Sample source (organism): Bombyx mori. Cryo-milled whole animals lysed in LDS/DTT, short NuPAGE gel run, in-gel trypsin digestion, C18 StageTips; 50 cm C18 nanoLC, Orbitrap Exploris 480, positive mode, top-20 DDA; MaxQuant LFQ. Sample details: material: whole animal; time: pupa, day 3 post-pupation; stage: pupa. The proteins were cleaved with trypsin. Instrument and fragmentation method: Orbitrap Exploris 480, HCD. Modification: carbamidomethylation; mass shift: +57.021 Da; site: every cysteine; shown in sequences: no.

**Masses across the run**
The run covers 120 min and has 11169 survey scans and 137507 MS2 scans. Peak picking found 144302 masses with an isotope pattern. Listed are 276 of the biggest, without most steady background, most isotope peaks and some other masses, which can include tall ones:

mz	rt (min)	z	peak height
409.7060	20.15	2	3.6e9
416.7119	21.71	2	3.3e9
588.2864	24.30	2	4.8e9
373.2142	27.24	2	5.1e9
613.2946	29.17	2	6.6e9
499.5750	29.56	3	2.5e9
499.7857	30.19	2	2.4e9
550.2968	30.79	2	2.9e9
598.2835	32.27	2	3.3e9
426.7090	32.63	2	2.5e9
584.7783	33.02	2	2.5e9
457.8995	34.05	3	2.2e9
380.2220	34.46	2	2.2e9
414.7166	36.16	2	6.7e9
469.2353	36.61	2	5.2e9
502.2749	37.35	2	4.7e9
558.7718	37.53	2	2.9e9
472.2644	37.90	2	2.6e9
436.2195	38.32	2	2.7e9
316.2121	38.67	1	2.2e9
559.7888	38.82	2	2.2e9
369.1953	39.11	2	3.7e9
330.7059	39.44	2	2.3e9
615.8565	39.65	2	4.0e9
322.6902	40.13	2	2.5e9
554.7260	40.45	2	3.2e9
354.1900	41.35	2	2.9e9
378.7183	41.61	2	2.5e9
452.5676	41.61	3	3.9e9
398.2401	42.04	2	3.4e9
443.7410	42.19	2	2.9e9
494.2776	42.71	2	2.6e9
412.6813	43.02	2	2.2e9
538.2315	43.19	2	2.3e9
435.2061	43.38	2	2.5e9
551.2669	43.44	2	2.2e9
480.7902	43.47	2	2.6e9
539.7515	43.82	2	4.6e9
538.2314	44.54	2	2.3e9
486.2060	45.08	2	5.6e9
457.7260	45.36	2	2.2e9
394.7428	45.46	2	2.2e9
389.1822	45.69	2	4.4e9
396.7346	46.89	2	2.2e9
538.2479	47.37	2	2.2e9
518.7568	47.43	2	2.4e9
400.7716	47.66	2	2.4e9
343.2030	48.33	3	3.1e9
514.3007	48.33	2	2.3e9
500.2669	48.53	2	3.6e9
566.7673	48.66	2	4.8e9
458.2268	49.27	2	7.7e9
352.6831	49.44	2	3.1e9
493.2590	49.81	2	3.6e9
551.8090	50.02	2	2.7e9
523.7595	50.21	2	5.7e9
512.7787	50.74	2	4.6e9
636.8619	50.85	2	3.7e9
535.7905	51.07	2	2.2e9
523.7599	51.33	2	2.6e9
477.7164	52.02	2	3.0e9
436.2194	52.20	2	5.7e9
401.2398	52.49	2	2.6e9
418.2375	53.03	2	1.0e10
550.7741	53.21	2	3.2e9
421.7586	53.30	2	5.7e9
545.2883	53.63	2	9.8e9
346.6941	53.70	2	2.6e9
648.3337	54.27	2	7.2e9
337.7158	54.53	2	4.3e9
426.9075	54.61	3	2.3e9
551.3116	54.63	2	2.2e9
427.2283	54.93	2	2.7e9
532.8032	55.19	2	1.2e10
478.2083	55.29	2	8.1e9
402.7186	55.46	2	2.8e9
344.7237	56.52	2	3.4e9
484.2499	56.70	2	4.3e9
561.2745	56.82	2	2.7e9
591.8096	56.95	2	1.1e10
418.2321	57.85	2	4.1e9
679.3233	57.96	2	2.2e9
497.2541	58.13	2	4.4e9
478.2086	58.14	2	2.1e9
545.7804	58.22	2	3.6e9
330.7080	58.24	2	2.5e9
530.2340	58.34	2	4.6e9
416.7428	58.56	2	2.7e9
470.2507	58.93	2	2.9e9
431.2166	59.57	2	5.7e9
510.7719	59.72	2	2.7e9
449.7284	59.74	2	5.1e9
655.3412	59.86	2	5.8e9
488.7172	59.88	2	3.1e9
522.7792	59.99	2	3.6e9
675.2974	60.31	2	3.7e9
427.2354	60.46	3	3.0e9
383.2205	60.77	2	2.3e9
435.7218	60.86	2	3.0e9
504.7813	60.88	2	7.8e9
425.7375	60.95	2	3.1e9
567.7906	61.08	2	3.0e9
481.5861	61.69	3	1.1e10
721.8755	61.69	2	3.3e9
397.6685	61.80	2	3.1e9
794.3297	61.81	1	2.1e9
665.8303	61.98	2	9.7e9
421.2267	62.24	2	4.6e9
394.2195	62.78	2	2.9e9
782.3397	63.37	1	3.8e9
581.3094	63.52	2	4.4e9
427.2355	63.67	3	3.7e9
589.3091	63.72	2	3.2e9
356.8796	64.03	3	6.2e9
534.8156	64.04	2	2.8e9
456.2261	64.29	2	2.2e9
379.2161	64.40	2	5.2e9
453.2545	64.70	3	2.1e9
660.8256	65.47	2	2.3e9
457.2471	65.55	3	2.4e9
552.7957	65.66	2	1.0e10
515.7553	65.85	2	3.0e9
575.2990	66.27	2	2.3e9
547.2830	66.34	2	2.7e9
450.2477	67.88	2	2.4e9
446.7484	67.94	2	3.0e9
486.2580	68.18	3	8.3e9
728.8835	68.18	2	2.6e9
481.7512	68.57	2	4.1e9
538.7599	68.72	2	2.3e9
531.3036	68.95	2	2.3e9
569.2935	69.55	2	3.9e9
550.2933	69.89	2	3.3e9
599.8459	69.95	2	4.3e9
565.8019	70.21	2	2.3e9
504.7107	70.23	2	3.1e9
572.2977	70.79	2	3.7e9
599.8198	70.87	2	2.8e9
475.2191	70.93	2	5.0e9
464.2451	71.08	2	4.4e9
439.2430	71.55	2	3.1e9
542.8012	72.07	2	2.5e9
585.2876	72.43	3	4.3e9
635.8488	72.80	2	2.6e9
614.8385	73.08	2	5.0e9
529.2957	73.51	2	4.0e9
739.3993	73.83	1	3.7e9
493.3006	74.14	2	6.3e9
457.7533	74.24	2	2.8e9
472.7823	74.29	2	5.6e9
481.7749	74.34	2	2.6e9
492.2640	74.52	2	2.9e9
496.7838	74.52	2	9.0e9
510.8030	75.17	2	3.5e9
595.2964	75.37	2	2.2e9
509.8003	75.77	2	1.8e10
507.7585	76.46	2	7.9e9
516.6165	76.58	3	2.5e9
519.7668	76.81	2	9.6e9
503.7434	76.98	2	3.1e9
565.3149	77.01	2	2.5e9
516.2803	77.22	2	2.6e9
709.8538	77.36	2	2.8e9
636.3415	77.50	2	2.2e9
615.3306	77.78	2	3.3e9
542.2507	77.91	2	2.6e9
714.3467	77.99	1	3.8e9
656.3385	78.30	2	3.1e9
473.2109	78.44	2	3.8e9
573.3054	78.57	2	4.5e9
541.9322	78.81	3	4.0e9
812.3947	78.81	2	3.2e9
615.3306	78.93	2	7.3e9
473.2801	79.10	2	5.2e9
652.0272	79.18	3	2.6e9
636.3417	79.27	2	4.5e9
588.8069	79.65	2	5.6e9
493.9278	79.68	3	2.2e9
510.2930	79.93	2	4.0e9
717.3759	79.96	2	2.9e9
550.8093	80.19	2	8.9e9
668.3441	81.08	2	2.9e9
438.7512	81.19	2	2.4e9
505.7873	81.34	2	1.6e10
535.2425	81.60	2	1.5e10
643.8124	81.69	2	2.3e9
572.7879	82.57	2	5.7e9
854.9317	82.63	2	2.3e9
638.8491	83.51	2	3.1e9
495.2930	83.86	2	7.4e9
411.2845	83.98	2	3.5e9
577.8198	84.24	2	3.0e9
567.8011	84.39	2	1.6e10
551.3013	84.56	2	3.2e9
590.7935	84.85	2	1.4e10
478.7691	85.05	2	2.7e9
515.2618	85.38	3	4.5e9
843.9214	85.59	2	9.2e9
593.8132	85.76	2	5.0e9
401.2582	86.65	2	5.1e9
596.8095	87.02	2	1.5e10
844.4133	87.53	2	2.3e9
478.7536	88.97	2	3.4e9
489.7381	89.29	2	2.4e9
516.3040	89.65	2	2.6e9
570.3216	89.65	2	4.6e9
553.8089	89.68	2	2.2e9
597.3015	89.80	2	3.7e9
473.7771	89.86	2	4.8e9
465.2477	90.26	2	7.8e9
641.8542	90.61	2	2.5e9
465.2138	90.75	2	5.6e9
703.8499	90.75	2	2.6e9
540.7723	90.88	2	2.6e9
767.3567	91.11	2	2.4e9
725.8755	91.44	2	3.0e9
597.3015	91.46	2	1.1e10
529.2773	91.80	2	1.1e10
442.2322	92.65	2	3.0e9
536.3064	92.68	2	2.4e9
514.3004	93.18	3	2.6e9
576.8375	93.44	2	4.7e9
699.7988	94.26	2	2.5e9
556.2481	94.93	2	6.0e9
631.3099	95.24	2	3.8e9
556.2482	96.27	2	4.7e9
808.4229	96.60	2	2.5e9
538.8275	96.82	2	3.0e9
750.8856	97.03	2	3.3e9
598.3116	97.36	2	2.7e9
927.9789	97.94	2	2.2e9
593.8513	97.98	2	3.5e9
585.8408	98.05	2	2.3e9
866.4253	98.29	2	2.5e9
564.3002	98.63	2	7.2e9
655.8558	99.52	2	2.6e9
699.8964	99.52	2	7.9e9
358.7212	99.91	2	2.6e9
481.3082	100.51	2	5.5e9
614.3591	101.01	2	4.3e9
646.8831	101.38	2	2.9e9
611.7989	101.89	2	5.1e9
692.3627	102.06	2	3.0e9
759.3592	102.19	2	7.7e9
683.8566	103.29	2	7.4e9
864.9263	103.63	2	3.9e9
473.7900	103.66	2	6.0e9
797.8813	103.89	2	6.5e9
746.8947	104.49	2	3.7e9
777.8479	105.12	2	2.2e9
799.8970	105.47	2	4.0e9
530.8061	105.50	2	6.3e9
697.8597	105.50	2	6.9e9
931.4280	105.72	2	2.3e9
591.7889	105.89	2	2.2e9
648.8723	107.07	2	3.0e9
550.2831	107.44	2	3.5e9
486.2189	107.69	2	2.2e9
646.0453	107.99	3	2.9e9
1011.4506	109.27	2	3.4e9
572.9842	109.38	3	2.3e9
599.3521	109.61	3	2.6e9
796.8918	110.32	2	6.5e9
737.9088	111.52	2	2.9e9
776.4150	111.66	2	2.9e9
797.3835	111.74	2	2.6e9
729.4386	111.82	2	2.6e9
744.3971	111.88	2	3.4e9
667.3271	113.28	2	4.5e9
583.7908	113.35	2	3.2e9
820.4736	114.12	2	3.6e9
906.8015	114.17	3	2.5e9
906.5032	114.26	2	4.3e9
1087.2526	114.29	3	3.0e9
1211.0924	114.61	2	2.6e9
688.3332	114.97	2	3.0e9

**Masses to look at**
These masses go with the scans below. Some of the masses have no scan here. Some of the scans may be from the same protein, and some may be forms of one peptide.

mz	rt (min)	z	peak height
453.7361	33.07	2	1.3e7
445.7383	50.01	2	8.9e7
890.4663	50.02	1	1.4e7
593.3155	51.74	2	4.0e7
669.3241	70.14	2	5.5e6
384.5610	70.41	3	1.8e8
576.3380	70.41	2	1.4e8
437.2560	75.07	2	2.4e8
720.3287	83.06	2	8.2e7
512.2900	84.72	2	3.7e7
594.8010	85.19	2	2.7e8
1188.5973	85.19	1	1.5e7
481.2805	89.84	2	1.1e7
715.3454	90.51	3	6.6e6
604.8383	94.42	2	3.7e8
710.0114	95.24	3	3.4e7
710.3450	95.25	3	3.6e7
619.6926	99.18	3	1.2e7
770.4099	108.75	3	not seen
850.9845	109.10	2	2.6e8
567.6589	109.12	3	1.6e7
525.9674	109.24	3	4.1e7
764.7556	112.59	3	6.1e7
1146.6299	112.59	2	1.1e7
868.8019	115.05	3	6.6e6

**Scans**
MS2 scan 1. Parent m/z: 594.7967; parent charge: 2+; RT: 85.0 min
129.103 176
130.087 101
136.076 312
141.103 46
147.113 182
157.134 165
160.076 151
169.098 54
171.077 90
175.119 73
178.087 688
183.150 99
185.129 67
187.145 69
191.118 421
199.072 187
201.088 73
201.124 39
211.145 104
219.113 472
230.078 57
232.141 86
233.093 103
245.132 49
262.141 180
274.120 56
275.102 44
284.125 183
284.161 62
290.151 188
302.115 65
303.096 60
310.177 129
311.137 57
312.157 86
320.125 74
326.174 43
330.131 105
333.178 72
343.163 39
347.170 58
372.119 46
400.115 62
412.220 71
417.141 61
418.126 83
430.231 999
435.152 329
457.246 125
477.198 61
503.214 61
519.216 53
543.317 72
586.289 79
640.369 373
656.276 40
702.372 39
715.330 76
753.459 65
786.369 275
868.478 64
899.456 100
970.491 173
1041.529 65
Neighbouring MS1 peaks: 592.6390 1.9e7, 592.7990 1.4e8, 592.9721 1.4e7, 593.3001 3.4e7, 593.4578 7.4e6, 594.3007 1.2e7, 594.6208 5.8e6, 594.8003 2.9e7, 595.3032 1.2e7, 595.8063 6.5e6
Best match: FAAIAEEFYK
P(correct): 90%
Lower-ranked matches: nothing close
Peak labels:
* 129.10 = y1-H2O
* 130.09 = y1-NH3
* 136.08 = immonium Y
* 147.11 = y1
* 191.12 = a2
* 219.11 = b2
* 290.15 = b3
* 310.18 = y2
* 330.13 = int(AEE)
* 457.25 = y3
* 477.20 = int(AEEF)
* 586.29 = y4
* 715.33 = y5
* 786.37 = y6
* 899.46 = y7
* 970.49 = y8
* 1041.53 = y9

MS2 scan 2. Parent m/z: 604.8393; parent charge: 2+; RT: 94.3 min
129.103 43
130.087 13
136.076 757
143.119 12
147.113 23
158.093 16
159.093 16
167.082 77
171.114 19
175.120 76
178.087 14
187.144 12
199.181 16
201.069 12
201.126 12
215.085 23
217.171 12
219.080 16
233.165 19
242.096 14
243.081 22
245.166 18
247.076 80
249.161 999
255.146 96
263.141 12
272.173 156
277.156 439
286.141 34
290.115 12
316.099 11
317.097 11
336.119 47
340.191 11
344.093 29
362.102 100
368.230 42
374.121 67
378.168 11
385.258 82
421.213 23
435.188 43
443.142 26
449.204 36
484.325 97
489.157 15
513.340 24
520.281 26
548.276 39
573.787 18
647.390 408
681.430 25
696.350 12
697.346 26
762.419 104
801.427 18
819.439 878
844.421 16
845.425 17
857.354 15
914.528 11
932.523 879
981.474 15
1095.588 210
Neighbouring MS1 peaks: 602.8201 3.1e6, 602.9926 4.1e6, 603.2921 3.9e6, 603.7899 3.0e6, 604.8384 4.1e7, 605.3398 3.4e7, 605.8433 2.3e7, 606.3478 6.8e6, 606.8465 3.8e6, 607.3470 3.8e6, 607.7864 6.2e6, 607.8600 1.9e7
Best match: IYIGDYVLPR
P(correct): 99%
Lower-ranked matches: nothing close
Peak labels:
* 136.08 = immonium Y
* 143.12 = int(IG-CO)
* 158.09 = y1-NH3
* 171.11 = int(IG)
* 175.12 = y1
* 249.16 = a2
* 255.15 = y2-NH3
* 263.14 = int(YV)
* 272.17 = y2
* 277.16 = b2
* 286.14 = int(IGD)
* 336.12 = int(GDY)
* 368.23 = y3-NH3
* 378.17 = int(DYV)
* 385.26 = y3
* 435.19 = int(GDYV)
* 449.20 = int(YIGD)
* 484.33 = y4
* 647.39 = y5
* 762.42 = y6
* 801.43 = y7-H2O
* 819.44 = y7
* 932.52 = y8
* 1095.59 = y9

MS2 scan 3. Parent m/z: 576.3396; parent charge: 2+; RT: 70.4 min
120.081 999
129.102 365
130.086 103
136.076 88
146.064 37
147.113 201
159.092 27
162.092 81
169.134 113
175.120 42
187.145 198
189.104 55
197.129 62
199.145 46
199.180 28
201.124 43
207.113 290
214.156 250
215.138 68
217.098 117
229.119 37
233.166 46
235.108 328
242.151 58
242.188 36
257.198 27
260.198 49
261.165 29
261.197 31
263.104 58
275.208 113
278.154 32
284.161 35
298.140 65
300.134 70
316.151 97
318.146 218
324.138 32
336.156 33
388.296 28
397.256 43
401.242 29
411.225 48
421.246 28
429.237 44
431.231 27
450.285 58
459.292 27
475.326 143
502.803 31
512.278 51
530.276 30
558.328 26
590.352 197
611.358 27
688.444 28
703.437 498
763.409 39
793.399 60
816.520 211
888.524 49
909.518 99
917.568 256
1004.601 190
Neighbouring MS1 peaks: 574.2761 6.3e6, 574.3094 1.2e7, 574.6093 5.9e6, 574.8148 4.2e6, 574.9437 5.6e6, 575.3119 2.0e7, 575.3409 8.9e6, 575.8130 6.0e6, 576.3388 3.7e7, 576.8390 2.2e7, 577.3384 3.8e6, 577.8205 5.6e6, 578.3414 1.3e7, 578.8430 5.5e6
Best match: FSTIIDSLKK
P(correct): 99%
Lower-ranked matches: nothing close
Peak labels:
* 120.08 = immonium F
* 129.10 = y1-H2O
* 130.09 = y1-NH3
* 147.11 = y1
* 187.15 = int(TI-CO)
* 197.13 = int(TI-H2O)
* 201.12 = int(SL)
* 207.11 = a2
* 215.14 = int(TI)
* 217.10 = b2-H2O
* 229.12 = int(ID)
* 235.11 = b2
* 242.19 = int(LK)
* 257.20 = y2-H2O
* 275.21 = y2
* 298.14 = int(IDS-H2O)
* 316.15 = int(IDS)
* 318.15 = b3-H2O
* 336.16 = b3
* 388.30 = y3
* 429.24 = int(IIDS)
* 431.23 = b4-H2O
* 450.29 = y8-H2O(2+)
* 459.29 = y8(2+)
* 475.33 = y4
* 502.80 = y9(2+)
* 590.35 = y5
* 703.44 = y6
* 816.52 = y7
* 917.57 = y8
* 1004.60 = y9

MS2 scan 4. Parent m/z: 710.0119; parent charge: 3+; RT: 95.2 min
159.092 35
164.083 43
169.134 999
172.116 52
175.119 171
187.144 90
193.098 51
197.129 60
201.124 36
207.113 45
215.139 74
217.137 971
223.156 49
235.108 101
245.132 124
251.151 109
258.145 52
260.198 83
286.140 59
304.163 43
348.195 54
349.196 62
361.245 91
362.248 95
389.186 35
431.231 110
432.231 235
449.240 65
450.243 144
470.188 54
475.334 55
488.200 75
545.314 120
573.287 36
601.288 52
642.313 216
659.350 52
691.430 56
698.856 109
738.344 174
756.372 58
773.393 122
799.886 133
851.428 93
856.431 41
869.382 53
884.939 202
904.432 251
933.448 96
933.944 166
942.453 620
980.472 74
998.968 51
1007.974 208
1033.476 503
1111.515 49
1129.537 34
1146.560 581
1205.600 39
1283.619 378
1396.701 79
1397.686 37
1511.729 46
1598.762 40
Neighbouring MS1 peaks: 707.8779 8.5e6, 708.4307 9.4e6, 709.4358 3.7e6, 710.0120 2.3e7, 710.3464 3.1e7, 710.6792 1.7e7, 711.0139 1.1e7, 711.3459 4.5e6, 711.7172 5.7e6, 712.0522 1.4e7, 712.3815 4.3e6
Best match: IMN[Deamidated]GLSDLHLEMNNLQER
P(correct): 99%
Lower-ranked matches: nothing close
Peak labels:
* 175.12 = y1
* 201.12 = int(LS)
* 217.14 = a2
* 223.16 = int(LH-CO)
* 245.13 = b2
* 251.15 = int(LH)
* 258.15 = int(GLS)
* 286.14 = int(N[Deamidated]GL)
* 304.16 = y2
* 642.31 = y10(2+)
* 659.35 = y5
* 698.86 = y11(2+)
* 756.37 = y12(2+)
* 773.39 = y6
* 799.89 = y13(2+)
* 856.43 = y14(2+)
* 884.94 = y15(2+)
* 904.43 = y7
* 933.45 = y16-H2O(2+)
* 933.94 = y16-NH3(2+)
* 942.45 = y16(2+)
* 998.97 = y17-H2O(2+)
* 1007.97 = y17(2+)
* 1033.48 = y8
* 1129.54 = y9-NH3
* 1146.56 = y9
* 1283.62 = y10
* 1396.70 = y11
* 1511.73 = y12
* 1598.76 = y13

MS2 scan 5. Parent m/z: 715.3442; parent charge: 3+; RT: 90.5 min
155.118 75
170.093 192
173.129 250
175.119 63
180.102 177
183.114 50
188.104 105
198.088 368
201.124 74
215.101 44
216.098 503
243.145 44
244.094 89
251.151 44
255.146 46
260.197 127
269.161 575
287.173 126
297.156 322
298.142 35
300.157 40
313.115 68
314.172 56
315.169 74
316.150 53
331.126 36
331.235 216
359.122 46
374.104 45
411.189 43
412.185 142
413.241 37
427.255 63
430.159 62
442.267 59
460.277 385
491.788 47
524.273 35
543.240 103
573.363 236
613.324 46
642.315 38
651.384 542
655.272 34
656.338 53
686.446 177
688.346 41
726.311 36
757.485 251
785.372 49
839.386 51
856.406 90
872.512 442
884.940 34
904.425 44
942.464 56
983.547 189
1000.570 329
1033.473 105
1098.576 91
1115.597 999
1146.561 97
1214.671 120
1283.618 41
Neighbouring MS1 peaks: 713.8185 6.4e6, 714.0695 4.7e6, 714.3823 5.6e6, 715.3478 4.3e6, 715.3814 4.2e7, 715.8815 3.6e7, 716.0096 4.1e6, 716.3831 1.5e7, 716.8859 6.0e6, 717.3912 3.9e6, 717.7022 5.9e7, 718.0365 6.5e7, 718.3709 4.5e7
Best match: IM[Oxidation]N[Deamidated]GLSDLHLEMNNLQER
P(correct): 40%
Lower-ranked matches: nothing close
Peak labels:
* 175.12 = y1
* 359.12 = b3-NH3
* 642.32 = y10(2+)
* 884.94 = y15(2+)
* 904.43 = y7
* 942.46 = y16(2+)
* 1033.47 = y8
* 1146.56 = y9
* 1283.62 = y10

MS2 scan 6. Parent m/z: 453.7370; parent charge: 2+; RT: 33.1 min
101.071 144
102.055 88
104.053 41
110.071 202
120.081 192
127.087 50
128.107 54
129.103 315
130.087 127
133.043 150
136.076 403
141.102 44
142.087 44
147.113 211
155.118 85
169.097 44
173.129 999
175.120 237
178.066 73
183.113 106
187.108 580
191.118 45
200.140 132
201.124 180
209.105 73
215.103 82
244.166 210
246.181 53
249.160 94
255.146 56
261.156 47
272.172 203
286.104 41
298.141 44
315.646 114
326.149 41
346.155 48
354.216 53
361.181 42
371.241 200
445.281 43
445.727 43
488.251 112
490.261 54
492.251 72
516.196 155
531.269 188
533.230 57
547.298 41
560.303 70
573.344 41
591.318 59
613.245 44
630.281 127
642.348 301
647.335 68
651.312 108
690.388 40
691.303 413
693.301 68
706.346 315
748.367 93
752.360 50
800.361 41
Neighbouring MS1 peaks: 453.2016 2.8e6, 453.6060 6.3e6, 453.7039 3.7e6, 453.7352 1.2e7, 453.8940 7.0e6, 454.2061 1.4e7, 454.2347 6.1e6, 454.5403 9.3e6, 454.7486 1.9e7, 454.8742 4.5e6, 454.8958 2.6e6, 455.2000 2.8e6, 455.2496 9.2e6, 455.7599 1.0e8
Best match: TVDVTM[Oxidation]PK
P(correct): 90%
Lower-ranked matches: nothing close
Peak labels:
* 104.05 = immonium M
* 129.10 = y1-H2O
* 130.09 = y1-NH3
* 147.11 = y1
* 173.13 = a2
* 183.11 = b2-H2O
* 201.12 = b2
* 244.17 = y2
* 298.14 = b3-H2O
* 492.25 = y4
* 591.32 = y5
* 642.35 = y6-CH4SO
* 706.35 = y6

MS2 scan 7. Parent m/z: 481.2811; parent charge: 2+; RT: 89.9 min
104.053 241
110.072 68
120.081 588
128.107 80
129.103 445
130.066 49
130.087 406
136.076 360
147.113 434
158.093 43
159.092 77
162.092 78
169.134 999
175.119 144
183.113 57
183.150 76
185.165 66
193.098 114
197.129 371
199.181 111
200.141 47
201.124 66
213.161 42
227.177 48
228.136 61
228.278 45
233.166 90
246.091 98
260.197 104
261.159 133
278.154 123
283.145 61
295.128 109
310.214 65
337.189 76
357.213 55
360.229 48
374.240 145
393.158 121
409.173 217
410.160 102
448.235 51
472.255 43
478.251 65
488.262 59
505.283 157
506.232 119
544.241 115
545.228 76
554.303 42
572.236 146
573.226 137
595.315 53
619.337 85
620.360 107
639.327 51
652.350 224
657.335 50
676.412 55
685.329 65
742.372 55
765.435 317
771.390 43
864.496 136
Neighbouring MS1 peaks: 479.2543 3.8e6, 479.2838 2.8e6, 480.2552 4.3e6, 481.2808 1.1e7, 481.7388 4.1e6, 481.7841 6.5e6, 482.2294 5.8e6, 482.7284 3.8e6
Best match: PVLFMNIK
P(correct): 99%
Lower-ranked matches: nothing close
Peak labels:
* 104.05 = immonium M
* 120.08 = immonium F
* 129.10 = y1-H2O
* 130.09 = y1-NH3
* 147.11 = y1
* 169.13 = a2
* 185.17 = int(VL-CO)
* 197.13 = b2
* 200.14 = int(NI-CO)
* 213.16 = int(VL)
* 228.14 = int(NI)
* 233.17 = int(LF-CO)
* 246.09 = int(MN)
* 260.20 = y2
* 261.16 = int(LF)
* 310.21 = b3
* 357.21 = y3-NH3
* 360.23 = int(VLF)
* 374.24 = y3
* 393.16 = int(FMN)
* 505.28 = y4
* 652.35 = y5
* 765.44 = y6
* 864.50 = y7

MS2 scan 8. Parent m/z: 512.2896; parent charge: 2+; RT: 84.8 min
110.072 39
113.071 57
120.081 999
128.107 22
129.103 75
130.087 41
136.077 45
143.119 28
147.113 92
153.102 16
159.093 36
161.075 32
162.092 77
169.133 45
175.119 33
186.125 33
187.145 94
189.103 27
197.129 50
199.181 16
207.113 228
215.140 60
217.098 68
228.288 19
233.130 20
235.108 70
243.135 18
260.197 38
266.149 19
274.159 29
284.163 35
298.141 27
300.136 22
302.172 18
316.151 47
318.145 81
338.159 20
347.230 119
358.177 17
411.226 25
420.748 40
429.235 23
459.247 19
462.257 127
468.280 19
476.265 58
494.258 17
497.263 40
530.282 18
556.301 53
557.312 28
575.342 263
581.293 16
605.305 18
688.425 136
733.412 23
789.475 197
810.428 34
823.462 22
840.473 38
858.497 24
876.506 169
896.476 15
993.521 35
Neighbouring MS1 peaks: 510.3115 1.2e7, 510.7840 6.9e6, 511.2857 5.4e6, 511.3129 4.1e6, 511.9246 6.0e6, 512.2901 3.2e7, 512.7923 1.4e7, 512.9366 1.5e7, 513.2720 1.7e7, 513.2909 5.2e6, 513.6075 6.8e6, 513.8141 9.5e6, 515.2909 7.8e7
Compared with scan 3, this peptide measures about 128.10 Da lighter. Recurring here: that scan's b2 and y1. Moved by the same mass: scan 3's y3 to 260.20 (y2 here), y4 to 347.23 (y3 here), y5 to 462.26 (y4 here), y6 to 575.34 (y5 here), y7 to 688.43 (y6 here).
Best match: FSTIIDSLK
P(correct): 99%
Lower-ranked matches: nothing close
Peak labels:
* 120.08 = immonium F
* 129.10 = y1-H2O
* 130.09 = y1-NH3
* 147.11 = y1
* 187.15 = int(TI-CO)
* 197.13 = int(TI-H2O)
* 207.11 = a2
* 215.14 = int(TI)
* 217.10 = b2-H2O
* 235.11 = b2
* 260.20 = y2
* 284.16 = int(STI-H2O)
* 298.14 = int(IDS-H2O)
* 302.17 = int(STI)
* 316.15 = int(IDS)
* 318.15 = b3-H2O
* 347.23 = y3
* 429.24 = int(IIDS)
* 462.26 = y4
* 575.34 = y5
* 688.43 = y6
* 789.48 = y7
* 858.50 = y8-H2O
* 876.51 = y8

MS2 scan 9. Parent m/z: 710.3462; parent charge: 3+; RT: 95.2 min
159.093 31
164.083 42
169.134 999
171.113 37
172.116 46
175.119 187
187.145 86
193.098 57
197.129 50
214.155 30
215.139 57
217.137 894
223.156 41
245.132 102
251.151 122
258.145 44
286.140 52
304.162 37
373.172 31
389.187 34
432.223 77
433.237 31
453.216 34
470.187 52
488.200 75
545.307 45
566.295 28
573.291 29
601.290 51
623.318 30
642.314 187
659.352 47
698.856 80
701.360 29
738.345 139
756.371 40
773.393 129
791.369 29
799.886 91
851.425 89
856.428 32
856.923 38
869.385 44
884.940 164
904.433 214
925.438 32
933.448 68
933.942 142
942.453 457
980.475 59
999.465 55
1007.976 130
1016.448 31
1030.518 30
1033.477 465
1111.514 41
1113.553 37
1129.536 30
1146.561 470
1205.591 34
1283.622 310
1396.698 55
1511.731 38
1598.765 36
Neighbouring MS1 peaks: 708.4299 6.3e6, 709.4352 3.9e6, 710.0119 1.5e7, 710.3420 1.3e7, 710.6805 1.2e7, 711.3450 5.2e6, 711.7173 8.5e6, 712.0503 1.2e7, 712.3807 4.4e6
Best match: IMN[Deamidated]GLSDLHLEMNNLQER via the M+1 peak
P(correct): 90%
Lower-ranked matches: nothing close
Peak labels:
* 171.11 = int(GL)
* 175.12 = y1
* 217.14 = a2
* 223.16 = int(LH-CO)
* 245.13 = b2
* 251.15 = int(LH)
* 258.15 = int(GLS)
* 286.14 = int(N[Deamidated]GL)
* 304.16 = y2
* 373.17 = int(N[Deamidated]GLS)
* 432.22 = y3
* 545.31 = y4
* 642.31 = y10(2+)
* 659.35 = y5
* 698.86 = y11(2+)
* 756.37 = y12(2+)
* 773.39 = y6
* 791.37 = y13-NH3(2+)
* 799.89 = y13(2+)
* 856.43 = y14(2+)
* 856.92 = y14(2+) isotope
* 884.94 = y15(2+)
* 904.43 = y7
* 933.45 = y16-H2O(2+)
* 933.94 = y16-NH3(2+)
* 942.45 = y16(2+)
* 999.47 = y17-NH3(2+)
* 1007.98 = y17(2+)
* 1016.45 = y8-NH3
* 1033.48 = y8
* 1129.54 = y9-NH3
* 1146.56 = y9
* 1283.62 = y10
* 1396.70 = y11
* 1511.73 = y12
* 1598.77 = y13

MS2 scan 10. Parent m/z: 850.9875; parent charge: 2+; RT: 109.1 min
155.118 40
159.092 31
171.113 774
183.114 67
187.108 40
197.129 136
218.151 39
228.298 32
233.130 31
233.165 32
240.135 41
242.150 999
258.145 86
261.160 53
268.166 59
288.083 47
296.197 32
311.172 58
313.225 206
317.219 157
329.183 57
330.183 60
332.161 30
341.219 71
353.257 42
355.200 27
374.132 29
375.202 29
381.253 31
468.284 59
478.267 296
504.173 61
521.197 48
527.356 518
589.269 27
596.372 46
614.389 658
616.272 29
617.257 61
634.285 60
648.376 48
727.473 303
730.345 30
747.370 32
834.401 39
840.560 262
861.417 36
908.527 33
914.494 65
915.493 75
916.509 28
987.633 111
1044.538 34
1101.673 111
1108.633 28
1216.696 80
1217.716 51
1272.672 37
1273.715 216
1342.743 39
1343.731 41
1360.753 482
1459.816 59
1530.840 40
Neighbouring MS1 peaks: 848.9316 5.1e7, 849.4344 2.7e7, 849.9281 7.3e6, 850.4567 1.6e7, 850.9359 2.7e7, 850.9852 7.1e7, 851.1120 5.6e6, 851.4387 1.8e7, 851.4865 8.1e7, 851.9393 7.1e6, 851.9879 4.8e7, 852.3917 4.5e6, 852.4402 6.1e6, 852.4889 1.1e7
Best match: VAAVSGDNFLISPLGLK
P(correct): 99%
Lower-ranked matches: nothing close
Peak labels:
* 171.11 = b2
* 187.11 = int(VS)
* 233.17 = int(FL-CO)
* 240.14 = int(AVS-H2O)
* 242.15 = b3
* 258.15 = int(AVS)
* 261.16 = int(FL)
* 268.17 = int(PLG)
* 313.23 = a4
* 317.22 = y3
* 329.18 = int(AAVS)
* 341.22 = b4
* 355.20 = int(SPLG)
* 374.13 = int(SGDN)
* 375.20 = int(NFL)
* 381.25 = int(PLGL)
* 527.36 = y5
* 596.37 = y6-H2O
* 614.39 = y6
* 727.47 = y7
* 840.56 = y8
* 861.42 = b9
* 987.63 = y9
* 1101.67 = y10
* 1216.70 = y11
* 1273.72 = y12
* 1342.74 = y13-H2O
* 1343.73 = y13-NH3
* 1360.75 = y13
* 1459.82 = y14

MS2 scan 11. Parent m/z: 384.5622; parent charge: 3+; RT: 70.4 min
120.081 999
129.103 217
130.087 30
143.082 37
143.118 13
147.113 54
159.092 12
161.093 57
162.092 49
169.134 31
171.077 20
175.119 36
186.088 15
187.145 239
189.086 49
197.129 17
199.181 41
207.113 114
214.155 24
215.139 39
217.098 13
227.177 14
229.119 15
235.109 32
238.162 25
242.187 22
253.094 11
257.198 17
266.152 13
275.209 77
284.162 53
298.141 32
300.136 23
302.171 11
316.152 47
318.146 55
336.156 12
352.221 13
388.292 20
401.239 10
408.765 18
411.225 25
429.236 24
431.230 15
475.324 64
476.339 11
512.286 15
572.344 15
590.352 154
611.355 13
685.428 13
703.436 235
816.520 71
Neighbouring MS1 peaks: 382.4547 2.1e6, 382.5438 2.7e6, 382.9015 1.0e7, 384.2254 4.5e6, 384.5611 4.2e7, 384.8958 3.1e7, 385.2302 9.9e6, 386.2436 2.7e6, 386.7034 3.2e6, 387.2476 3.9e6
Same neutral mass as scan 3, at another charge and at about the same time. The peaks in common include that scan's b3, y1, y2, y3, y4, y5, y6 and y7.
Best match: FSTIIDSLKK
P(correct): 99%
Lower-ranked matches: nothing close
Peak labels:
* 120.08 = immonium F
* 129.10 = y1-H2O
* 130.09 = y1-NH3
* 147.11 = y1
* 161.09 = int(ST-CO)
* 171.08 = int(ST-H2O)
* 187.15 = int(TI-CO)
* 189.09 = int(ST)
* 197.13 = int(TI-H2O)
* 199.18 = int(II-CO)
* 207.11 = a2
* 215.14 = int(TI)
* 217.10 = b2-H2O
* 227.18 = int(II)
* 229.12 = int(ID)
* 235.11 = b2
* 242.19 = int(LK)
* 257.20 = y2-H2O
* 275.21 = y2
* 284.16 = int(STI-H2O)
* 298.14 = int(IDS-H2O)
* 302.17 = int(STI)
* 316.15 = int(IDS)
* 318.15 = b3-H2O
* 336.16 = b3
* 352.22 = y6(2+)
* 388.29 = y3
* 408.77 = y7(2+)
* 429.24 = int(IIDS)
* 431.23 = b4-H2O
* 475.32 = y4
* 572.34 = y5-H2O
* 590.35 = y5
* 685.43 = y6-H2O
* 703.44 = y6
* 816.52 = y7

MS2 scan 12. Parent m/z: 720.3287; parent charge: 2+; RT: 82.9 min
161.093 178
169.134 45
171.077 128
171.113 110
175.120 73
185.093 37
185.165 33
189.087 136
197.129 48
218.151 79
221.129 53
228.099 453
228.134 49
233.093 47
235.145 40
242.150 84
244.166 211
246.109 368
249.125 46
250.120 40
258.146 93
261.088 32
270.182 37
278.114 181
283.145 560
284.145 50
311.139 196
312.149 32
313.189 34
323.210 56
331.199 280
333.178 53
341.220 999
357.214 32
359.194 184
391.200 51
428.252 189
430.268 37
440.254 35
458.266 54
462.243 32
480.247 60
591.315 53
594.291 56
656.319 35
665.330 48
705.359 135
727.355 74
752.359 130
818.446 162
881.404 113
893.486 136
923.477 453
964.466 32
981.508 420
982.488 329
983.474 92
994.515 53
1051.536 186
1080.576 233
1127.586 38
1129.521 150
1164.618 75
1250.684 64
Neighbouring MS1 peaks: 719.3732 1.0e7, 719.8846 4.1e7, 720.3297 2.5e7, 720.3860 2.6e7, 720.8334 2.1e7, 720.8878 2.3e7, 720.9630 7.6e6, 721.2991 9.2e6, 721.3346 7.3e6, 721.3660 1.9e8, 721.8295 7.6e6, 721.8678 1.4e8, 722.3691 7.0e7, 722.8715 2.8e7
Best match: FYFTESANFDAK
P(correct): 99%
Lower-ranked matches: nothing close
Peak labels:
* 218.15 = y2
* 283.15 = a2
* 311.14 = b2
* 333.18 = y3
* 480.25 = y4
* 594.29 = y5
* 665.33 = y6
* 752.36 = y7
* 881.40 = y8
* 1129.52 = y10
Looks chimeric with: TSGLVYLNYSPPK (2+, m/z 719.88): b2 189.09, y2 244.17, b3 246.11, y3 341.22, b4 359.19, y4 428.25, b5 458.27, y5 591.32, y6 705.36, y7 818.45, y8 981.51, y9 1080.58, y11 1250.68

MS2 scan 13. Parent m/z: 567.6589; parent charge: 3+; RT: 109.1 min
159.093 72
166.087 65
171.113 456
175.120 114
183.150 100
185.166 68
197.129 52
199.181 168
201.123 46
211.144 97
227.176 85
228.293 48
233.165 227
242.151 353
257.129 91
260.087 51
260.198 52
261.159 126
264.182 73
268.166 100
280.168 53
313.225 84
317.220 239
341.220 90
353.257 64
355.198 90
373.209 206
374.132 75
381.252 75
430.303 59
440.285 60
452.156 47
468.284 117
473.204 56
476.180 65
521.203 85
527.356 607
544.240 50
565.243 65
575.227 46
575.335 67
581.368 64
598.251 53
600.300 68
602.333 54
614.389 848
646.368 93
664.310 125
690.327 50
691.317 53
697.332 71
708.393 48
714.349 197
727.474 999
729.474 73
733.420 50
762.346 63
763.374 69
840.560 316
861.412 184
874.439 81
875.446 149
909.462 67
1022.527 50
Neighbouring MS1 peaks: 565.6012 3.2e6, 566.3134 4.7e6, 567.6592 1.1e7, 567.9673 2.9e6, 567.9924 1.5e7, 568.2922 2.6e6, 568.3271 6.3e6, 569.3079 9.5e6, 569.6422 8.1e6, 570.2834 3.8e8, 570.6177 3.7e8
The same neutral mass as scan 10, at another charge and at about the same time. Shared peaks include that scan's b3, b4, b9, y3, y5, y6, y7 and y8.
Best match: VAAVSGDNFLISPLGLK
P(correct): 99%
Lower-ranked matches: nothing close
Peak labels:
* 171.11 = b2
* 183.15 = int(PL-CO)
* 199.18 = int(LI-CO)
* 201.12 = int(IS)
* 211.14 = int(PL)
* 227.18 = int(LI)
* 233.17 = int(FL-CO)
* 242.15 = b3
* 260.09 = int(SGD)
* 260.20 = y2
* 261.16 = int(FL)
* 264.18 = y5(2+)
* 268.17 = int(PLG)
* 313.23 = a4
* 317.22 = y3
* 341.22 = b4
* 355.20 = int(SPLG)
* 374.13 = int(SGDN)
* 381.25 = int(PLGL)
* 430.30 = y4
* 527.36 = y5
* 600.30 = b7
* 614.39 = y6
* 714.35 = b8
* 727.47 = y7
* 840.56 = y8
* 861.41 = b9

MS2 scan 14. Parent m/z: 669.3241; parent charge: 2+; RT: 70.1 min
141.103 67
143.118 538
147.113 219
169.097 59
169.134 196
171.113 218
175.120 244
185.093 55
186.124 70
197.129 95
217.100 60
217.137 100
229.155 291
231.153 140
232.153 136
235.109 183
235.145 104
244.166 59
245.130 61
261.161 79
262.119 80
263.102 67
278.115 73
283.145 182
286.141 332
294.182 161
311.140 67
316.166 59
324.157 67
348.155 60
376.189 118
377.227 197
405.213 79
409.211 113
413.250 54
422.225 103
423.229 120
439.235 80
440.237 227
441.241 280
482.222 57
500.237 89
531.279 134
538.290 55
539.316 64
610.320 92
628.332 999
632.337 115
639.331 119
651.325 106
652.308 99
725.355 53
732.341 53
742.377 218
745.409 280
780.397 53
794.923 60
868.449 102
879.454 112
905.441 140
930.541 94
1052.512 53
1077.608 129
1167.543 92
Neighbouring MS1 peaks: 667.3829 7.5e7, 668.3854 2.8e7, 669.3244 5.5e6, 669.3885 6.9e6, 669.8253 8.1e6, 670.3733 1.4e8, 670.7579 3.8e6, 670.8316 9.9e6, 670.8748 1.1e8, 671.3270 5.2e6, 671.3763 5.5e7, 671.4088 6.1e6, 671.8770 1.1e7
Best match: GIDFYNPPEASK
P(correct): 99%
Lower-ranked matches: nothing close
Peak labels:
* 143.12 = a2
* 147.11 = y1
* 171.11 = b2
* 286.14 = b3
* 324.16 = int(PPE)
* 376.19 = int(IDF)
* 531.28 = y5
* 610.32 = y6-H2O
* 628.33 = y6
* 725.36 = y7-NH3
* 742.38 = y7
* 905.44 = y8
* 1052.51 = y9
* 1167.54 = y10

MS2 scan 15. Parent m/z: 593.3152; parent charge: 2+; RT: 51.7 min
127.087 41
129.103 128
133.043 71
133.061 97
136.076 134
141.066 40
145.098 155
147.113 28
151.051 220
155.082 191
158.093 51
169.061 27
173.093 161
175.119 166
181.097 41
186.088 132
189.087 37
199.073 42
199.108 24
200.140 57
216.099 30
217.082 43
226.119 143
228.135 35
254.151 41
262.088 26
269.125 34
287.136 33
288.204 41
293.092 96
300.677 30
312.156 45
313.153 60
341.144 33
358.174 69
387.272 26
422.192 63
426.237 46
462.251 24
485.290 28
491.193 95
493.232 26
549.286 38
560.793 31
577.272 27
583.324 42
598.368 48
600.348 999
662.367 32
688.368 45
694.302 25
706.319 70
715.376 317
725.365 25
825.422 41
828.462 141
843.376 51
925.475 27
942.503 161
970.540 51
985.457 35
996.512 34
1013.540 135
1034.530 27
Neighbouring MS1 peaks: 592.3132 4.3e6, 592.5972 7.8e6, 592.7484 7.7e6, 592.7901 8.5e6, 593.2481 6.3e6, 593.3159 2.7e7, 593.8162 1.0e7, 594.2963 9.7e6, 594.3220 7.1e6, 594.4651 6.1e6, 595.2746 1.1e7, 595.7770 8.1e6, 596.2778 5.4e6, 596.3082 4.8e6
Best match: ATANIDPNTLR
P(correct): 99%
Lower-ranked matches: nothing close
Peak labels:
* 145.10 = a2
* 155.08 = b2-H2O
* 158.09 = y1-NH3
* 173.09 = b2
* 175.12 = y1
* 186.09 = int(AN)
* 200.14 = int(NI-CO)
* 216.10 = int(NT)
* 226.12 = b3-H2O
* 228.14 = int(NI)
* 269.13 = int(TAN-H2O)
* 287.14 = int(TAN)
* 288.20 = y2
* 300.68 = y5(2+)
* 313.15 = int(PNT)
* 341.14 = b4-NH3
* 358.17 = b4
* 426.24 = int(PNTL)
* 549.29 = y10-NH3(2+)
* 583.32 = y5-NH3
* 600.35 = y5
* 715.38 = y6
* 828.46 = y7
* 925.48 = y8-NH3
* 942.50 = y8
* 996.51 = y9-NH3
* 1013.54 = y9

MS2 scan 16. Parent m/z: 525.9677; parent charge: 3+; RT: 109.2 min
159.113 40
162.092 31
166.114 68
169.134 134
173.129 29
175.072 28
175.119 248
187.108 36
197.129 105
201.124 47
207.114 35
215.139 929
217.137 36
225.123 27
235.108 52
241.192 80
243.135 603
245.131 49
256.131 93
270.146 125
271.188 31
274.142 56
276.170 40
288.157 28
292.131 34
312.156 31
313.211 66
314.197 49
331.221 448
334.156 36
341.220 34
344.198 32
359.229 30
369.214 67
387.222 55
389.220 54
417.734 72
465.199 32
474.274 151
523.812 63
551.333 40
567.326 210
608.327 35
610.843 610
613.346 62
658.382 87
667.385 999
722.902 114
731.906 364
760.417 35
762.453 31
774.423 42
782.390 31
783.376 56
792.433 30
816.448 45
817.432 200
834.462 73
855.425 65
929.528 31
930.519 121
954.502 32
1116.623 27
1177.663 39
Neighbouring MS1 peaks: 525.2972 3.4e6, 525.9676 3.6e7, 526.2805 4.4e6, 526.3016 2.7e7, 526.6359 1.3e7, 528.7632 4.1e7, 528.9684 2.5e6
Best match: LELSSVLGFALDRR
P(correct): 99%
Lower-ranked matches: nothing close
Peak labels:
* 159.11 = int(SV-CO)
* 166.11 = y2(2+)
* 173.13 = int(LS-CO)
* 175.07 = int(SS)
* 175.12 = y1
* 187.11 = int(SV)
* 201.12 = int(LS)
* 215.14 = a2
* 225.12 = b2-H2O
* 243.14 = b2
* 256.13 = int(SSV-H2O)
* 270.15 = int(LSS-H2O)
* 274.14 = int(SSV)
* 288.16 = int(LSS)
* 313.21 = y2-H2O
* 314.20 = y2-NH3
* 331.22 = y2
* 387.22 = int(LSSV)
* 389.22 = y6(2+)
* 417.73 = y7(2+)
* 474.27 = y8(2+)
* 523.81 = y9(2+)
* 567.33 = y10(2+)
* 610.84 = y11(2+)
* 613.35 = y5-NH3
* 658.38 = y12-H2O(2+)
* 667.39 = y12(2+)
* 722.90 = y13-H2O(2+)
* 731.91 = y13(2+)
* 760.42 = y6-NH3
* 816.45 = y7-H2O
* 817.43 = y7-NH3
* 834.46 = y7
* 929.53 = y8-H2O
* 930.52 = y8-NH3
* 1116.62 = y10-NH3

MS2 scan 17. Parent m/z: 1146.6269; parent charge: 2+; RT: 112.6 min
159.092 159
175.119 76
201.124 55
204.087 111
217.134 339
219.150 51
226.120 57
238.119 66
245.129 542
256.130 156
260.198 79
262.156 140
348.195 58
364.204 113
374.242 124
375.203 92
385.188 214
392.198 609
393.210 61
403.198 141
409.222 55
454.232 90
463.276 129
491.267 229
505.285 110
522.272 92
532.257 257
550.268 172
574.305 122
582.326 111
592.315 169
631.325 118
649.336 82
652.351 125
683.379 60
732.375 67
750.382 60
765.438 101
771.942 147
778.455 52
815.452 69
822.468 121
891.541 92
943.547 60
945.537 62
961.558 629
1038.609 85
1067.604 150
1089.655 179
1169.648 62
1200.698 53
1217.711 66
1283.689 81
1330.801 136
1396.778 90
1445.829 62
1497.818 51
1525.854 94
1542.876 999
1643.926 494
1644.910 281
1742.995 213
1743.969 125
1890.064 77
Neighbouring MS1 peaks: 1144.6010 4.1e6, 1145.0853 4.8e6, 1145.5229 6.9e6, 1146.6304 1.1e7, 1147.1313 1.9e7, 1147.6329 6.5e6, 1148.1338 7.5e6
Relative to scan 7, this peptide measures about 1330.69 Da heavier. The peaks in common include scan 7's y2, y3, y4, y5 and y6.
Best match: SAPFFVTPDLQKPVLFMNIK
P(correct): 99%
Lower-ranked matches: nothing close
Peak labels:
* 201.12 = int(VT)
* 217.13 = int(PF-CO)
* 238.12 = b3-H2O
* 245.13 = int(PF)
* 256.13 = b3
* 260.20 = y2
* 348.20 = int(FVT)
* 374.24 = y3
* 375.20 = a4
* 385.19 = b4-H2O
* 392.20 = int(PFF)
* 403.20 = b4
* 454.23 = int(PDLQ)
* 491.27 = int(PFFV)
* 505.29 = y4
* 522.27 = a5
* 532.26 = b5-H2O
* 550.27 = b5
* 582.33 = int(PDLQK)
* 592.32 = int(PFFVT)
* 631.33 = b6-H2O
* 649.34 = b6
* 652.35 = y5
* 732.38 = b7-H2O
* 750.38 = b7
* 765.44 = y6
* 771.94 = y13(2+)
* 822.47 = y14(2+)
* 945.54 = y16(2+)
* 961.56 = y8
* 1067.60 = y18(2+)
* 1089.66 = y9
* 1200.70 = y10-NH3
* 1217.71 = y10
* 1330.80 = y11
* 1445.83 = y12
* 1525.85 = y13-NH3
* 1542.88 = y13
* 1643.93 = y14
* 1743.00 = y15
* 1890.06 = y16

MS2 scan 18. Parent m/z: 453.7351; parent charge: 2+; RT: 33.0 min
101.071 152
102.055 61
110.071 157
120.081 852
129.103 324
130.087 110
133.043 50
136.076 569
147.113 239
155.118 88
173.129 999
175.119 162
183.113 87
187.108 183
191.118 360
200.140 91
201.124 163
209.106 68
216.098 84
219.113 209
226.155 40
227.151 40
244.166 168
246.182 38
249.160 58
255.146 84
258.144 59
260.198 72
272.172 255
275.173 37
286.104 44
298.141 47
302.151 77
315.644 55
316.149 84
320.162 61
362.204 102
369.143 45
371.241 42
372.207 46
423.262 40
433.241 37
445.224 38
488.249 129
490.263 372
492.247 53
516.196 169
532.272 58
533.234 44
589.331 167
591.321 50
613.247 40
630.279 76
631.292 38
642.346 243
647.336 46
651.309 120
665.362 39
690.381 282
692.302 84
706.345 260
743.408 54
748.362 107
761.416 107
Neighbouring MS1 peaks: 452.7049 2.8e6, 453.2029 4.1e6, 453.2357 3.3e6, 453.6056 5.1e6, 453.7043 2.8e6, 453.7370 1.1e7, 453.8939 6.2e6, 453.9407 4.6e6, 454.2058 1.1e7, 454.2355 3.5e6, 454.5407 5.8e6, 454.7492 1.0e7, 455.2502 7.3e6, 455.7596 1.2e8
Same precursor as scan 6 and at about the same time. Shared peaks include scan 6's b2, y1, y2, y4, y5 and y6.
Best match: TVDVTM[Oxidation]PK
P(correct): 99%
Lower-ranked matches: nothing close
Peak labels:
* 129.10 = y1-H2O
* 130.09 = y1-NH3
* 147.11 = y1
* 173.13 = a2
* 183.11 = b2-H2O
* 201.12 = b2
* 226.16 = y2-H2O
* 244.17 = y2
* 298.14 = b3-H2O
* 316.15 = b3
* 445.22 = parent-NH3(2+)
* 492.25 = y4
* 591.32 = y5
* 642.35 = y6-CH4SO
* 706.35 = y6

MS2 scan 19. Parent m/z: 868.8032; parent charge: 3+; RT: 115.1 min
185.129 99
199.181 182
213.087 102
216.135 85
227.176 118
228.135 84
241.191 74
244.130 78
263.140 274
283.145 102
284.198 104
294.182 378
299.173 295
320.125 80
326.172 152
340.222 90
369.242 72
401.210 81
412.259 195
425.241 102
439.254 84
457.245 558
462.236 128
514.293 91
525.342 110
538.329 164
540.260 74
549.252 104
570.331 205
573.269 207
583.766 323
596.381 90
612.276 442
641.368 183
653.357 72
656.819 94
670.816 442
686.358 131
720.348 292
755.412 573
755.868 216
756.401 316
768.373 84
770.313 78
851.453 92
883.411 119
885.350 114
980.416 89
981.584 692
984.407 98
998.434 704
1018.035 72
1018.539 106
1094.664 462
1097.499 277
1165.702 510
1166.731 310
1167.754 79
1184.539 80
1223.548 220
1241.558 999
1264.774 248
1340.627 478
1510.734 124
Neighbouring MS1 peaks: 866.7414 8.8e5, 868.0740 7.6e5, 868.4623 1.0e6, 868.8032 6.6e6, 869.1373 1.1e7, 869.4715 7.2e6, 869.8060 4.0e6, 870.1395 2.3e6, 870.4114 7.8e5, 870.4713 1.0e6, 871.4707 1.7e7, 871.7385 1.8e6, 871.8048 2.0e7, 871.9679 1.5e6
Best match: IPDLVDDDDVSGVVAIILNALYFK
P(correct): 70%
Lower-ranked matches: PIDLVDDDDVSGVVAIILNALYFK 30%
These differ by one swap of neighbours.
Peak labels for the first candidate:
* 185.13 = int(AI)
* 199.18 = int(II-CO)
* 213.09 = int(PD)
* 227.18 = int(II)
* 228.14 = int(LN)
* 244.13 = int(VSG)
* 284.20 = int(VAI)
* 294.18 = y2
* 299.17 = int(LNA)
* 326.17 = b3
* 412.26 = int(ILNA)
* 425.24 = int(PDLV)
* 439.25 = b4
* 457.25 = y3
* 462.24 = int(NALY)
* 538.33 = b5
* 570.33 = y4
* 641.37 = y5
* 653.36 = b6
* 755.41 = y6
* 768.37 = b7
* 883.41 = b8
* 980.42 = b9-H2O
* 981.58 = y8
* 998.43 = b9
* 1094.66 = y9
* 1097.50 = b10
* 1165.70 = y10
* 1184.54 = b11
* 1223.55 = b12-H2O
* 1241.56 = b12
* 1264.77 = y11
* 1340.63 = b13
* 1510.73 = b15

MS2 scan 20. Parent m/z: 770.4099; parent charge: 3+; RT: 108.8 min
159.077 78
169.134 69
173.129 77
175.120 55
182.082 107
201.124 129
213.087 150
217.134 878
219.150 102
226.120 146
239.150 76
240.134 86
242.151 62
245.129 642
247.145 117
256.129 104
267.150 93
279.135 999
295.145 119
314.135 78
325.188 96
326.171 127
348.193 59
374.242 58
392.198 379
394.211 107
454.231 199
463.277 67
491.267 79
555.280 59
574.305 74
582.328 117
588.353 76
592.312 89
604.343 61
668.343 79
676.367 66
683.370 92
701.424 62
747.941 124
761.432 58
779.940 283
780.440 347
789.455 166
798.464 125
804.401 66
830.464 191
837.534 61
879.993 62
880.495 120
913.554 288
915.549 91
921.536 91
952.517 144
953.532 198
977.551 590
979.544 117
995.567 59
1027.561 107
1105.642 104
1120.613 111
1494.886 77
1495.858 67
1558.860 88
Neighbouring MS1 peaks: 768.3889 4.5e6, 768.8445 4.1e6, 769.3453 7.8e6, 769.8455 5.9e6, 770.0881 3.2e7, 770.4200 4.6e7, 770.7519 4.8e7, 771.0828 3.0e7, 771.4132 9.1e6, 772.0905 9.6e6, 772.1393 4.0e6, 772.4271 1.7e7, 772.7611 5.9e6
Best match: SAPFFVTPDLQKPVLFM[Oxidation]NIK via the M+1 peak
P(correct): 65%
Lower-ranked matches: nothing close
Peak labels:
* 159.08 = b2
* 256.13 = b3
* 374.24 = y3
* 604.34 = y5-CH4SO
* 668.34 = y5
* 747.94 = y13-CH4SO(2+)
* 779.94 = y13(2+)
* 780.44 = y13(2+) isotope
* 798.46 = y14-CH4SO(2+)
* 830.46 = y14(2+)
* 879.99 = y15(2+)
* 880.50 = y7
* 913.55 = y8-CH4SO
* 921.54 = y16-CH4SO(2+)
* 953.53 = y16(2+)
* 977.55 = y8
* 1105.64 = y9
* 1558.86 = y13

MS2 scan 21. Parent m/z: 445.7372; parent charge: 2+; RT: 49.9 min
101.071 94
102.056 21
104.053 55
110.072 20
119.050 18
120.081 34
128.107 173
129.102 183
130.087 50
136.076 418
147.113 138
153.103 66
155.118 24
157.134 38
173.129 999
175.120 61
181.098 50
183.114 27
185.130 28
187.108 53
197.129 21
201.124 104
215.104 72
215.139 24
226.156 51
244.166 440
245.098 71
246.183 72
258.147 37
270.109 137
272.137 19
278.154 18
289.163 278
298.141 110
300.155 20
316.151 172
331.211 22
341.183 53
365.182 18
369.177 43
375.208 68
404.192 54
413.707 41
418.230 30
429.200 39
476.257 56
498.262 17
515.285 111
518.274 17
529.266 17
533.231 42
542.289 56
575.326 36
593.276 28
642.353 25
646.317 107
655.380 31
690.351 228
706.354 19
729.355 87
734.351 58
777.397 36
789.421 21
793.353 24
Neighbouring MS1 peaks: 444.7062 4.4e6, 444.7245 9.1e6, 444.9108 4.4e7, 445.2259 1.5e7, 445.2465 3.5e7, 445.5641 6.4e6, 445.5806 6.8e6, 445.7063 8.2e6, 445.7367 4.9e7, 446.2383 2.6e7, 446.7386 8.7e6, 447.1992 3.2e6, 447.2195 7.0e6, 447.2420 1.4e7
Against scan 18, this peptide measures about 16.00 Da lighter. The peaks in common include scan 18's b2, b3, y1 and y2. Shifted by that mass: that scan's y4 to 476.26, y5 to 575.33, y6 to 690.35.
Best match: TVDVTMPK
P(correct): 99%
Lower-ranked matches: nothing close
Peak labels:
* 104.05 = immonium M
* 129.10 = y1-H2O
* 130.09 = y1-NH3
* 147.11 = y1
* 173.13 = a2
* 183.11 = b2-H2O
* 187.11 = int(VD-CO)
* 201.12 = b2
* 215.10 = int(VD)
* 226.16 = y2-H2O
* 244.17 = y2
* 298.14 = b3-H2O
* 316.15 = b3
* 375.21 = y3
* 476.26 = y4
* 498.26 = b5-H2O
* 575.33 = y5
* 690.35 = y6
* 789.42 = y7

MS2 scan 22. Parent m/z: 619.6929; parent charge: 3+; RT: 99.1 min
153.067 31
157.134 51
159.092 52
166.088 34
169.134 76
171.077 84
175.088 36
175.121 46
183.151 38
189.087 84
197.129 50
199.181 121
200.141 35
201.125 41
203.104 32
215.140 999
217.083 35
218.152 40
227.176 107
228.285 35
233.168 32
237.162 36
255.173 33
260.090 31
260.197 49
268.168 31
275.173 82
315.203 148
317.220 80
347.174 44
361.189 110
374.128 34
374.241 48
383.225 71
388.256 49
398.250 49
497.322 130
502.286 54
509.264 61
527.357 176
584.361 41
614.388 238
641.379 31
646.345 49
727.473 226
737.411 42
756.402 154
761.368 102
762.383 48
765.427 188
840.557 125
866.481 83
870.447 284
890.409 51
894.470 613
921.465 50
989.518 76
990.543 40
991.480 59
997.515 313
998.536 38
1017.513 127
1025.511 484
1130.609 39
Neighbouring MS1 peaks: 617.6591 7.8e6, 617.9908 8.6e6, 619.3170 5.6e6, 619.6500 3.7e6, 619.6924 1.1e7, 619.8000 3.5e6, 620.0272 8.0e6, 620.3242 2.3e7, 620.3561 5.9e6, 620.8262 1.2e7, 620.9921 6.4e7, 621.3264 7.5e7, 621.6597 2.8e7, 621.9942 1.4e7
Compared with scan 10, this peptide measures about 156.10 Da heavier. Shared peaks include that scan's y3, y5, y6, y7 and y8. Shifted by that mass: scan 10's b3 to 398.25 (b4 here), b4 to 497.32 (b5 here), b9 to 1017.51 (b10 here).
Best match: RVAAVSGDNFLISPLGLK
P(correct): 99%
Lower-ranked matches: nothing close
Peak labels:
* 260.09 = int(SGD)
* 260.20 = y2
* 268.17 = int(PLG)
* 317.22 = y3
* 398.25 = b4
* 497.32 = b5
* 509.26 = b10(2+)
* 527.36 = y5
* 584.36 = b6
* 614.39 = y6
* 641.38 = b7
* 727.47 = y7
* 756.40 = b8
* 840.56 = y8
* 870.45 = b9
* 989.52 = a10
* 1017.51 = b10
* 1130.61 = b11

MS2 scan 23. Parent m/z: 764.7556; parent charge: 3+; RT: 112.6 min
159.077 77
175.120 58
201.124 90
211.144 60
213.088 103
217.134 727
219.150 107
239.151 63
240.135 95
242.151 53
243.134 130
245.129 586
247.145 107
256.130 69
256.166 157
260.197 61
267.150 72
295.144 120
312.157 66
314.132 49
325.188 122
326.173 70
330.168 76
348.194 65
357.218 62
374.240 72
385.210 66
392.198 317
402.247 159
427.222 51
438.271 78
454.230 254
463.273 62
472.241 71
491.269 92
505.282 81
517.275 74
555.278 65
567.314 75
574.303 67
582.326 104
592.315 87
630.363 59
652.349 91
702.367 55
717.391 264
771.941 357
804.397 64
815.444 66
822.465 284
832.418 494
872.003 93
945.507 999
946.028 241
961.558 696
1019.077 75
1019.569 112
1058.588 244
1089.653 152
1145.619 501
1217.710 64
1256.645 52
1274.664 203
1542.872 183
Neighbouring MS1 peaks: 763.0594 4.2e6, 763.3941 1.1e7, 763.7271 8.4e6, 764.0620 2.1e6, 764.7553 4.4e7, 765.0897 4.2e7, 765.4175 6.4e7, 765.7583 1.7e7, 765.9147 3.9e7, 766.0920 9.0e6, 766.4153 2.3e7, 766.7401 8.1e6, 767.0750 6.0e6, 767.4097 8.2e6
The same neutral mass as scan 17, at another charge and at about the same time. The peaks in common include that scan's y4, y5, y8, y9, y10, y13, y13(2+) and y14(2+).
Best match: SAPFFVTPDLQKPVLFMNIK
P(correct): 99%
Lower-ranked matches: nothing close
Peak labels:
* 159.08 = b2
* 256.13 = b3
* 260.20 = y2
* 326.17 = int(PDL)
* 348.19 = int(FVT)
* 357.22 = y3-NH3
* 374.24 = y3
* 392.20 = int(PFF)
* 427.22 = int(TPDL)
* 454.23 = int(PDLQ)
* 491.27 = int(PFFV)
* 505.28 = y4
* 582.33 = int(PDLQK)
* 592.32 = int(PFFVT)
* 652.35 = y5
* 702.37 = int(PVLFMN)
* 771.94 = y13(2+)
* 822.47 = y14(2+)
* 872.00 = y15(2+)
* 961.56 = y8
* 1019.08 = y17(2+)
* 1058.59 = y18-H2O(2+)
* 1089.65 = y9
* 1217.71 = y10
* 1542.87 = y13

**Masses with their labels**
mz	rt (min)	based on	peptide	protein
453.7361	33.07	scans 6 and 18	TVDVTM[Oxidation]PK	Serpin domain-containing protein (A0A8R2QXL9)
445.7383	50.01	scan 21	TVDVTMPK	Serpin domain-containing protein (A0A8R2QXL9)
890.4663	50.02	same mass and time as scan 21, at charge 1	TVDVTMPK	Serpin domain-containing protein (A0A8R2QXL9)
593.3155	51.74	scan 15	ATANIDPNTLR	Serpin domain-containing protein (A0A8R2QXL9)
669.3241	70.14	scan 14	GIDFYNPPEASK	Serpin domain-containing protein (A0A8R2QXL9)
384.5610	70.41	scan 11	FSTIIDSLKK	Serpin domain-containing protein (A0A8R2QXL9)
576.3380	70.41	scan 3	FSTIIDSLKK	Serpin domain-containing protein (A0A8R2QXL9)
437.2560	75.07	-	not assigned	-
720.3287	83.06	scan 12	FYFTESANFDAK	Serpin domain-containing protein (A0A8R2QXL9)
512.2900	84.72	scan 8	FSTIIDSLK	Serpin domain-containing protein (A0A8R2QXL9)
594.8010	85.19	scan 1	FAAIAEEFYK	Serpin domain-containing protein (A0A8R2QXL9)
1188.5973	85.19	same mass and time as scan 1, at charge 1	FAAIAEEFYK	Serpin domain-containing protein (A0A8R2QXL9)
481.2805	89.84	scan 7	PVLFMNIK	Serpin domain-containing protein (A0A8R2QXL9)
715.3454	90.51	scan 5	IM[Oxidation]N[Deamidated]GLSDLHLEMNNLQER (only a guess)	Serpin domain-containing protein (A0A8R2QXL9), if the peptide is right
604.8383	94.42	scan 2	IYIGDYVLPR	Serpin domain-containing protein (A0A8R2QXL9)
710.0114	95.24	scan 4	IMN[Deamidated]GLSDLHLEMNNLQER	Serpin domain-containing protein (A0A8R2QXL9)
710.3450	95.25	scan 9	IMN[Deamidated]GLSDLHLEMNNLQER via the M+1 peak	Serpin domain-containing protein (A0A8R2QXL9)
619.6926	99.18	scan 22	RVAAVSGDNFLISPLGLK	Serpin domain-containing protein (A0A8R2QXL9)
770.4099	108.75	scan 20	SAPFFVTPDLQKPVLFM[Oxidation]NIK via the M+1 peak (uncertain)	Serpin domain-containing protein (A0A8R2QXL9), if the peptide is right
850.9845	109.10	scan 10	VAAVSGDNFLISPLGLK	Serpin domain-containing protein (A0A8R2QXL9)
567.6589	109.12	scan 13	VAAVSGDNFLISPLGLK	Serpin domain-containing protein (A0A8R2QXL9)
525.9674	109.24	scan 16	LELSSVLGFALDRR	Serpin domain-containing protein (A0A8R2QXL9)
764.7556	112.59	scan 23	SAPFFVTPDLQKPVLFMNIK	Serpin domain-containing protein (A0A8R2QXL9)
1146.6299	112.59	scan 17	SAPFFVTPDLQKPVLFMNIK	Serpin domain-containing protein (A0A8R2QXL9)
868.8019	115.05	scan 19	IPDLVDDDDVSGVVAIILNALYFK (uncertain)	Serpin domain-containing protein (A0A8R2QXL9), if the peptide is right

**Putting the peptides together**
- Scans 1, 2, 3, 4, 6, 7, 8, 9, 10, 11, 12, 13, 14, 15, 16, 17, 18, 21, 22 and 23: 14 peptides of Serpin domain-containing protein (693100, A0A8R2QXL9). These scans cover residues 20-30, 91-108, 124-137, 143-152, 165-174, 177-186, 191-202, 253-272, 275-286 and 313-338 of its 873 residues. Scans 5, 19 and 20 may belong here too.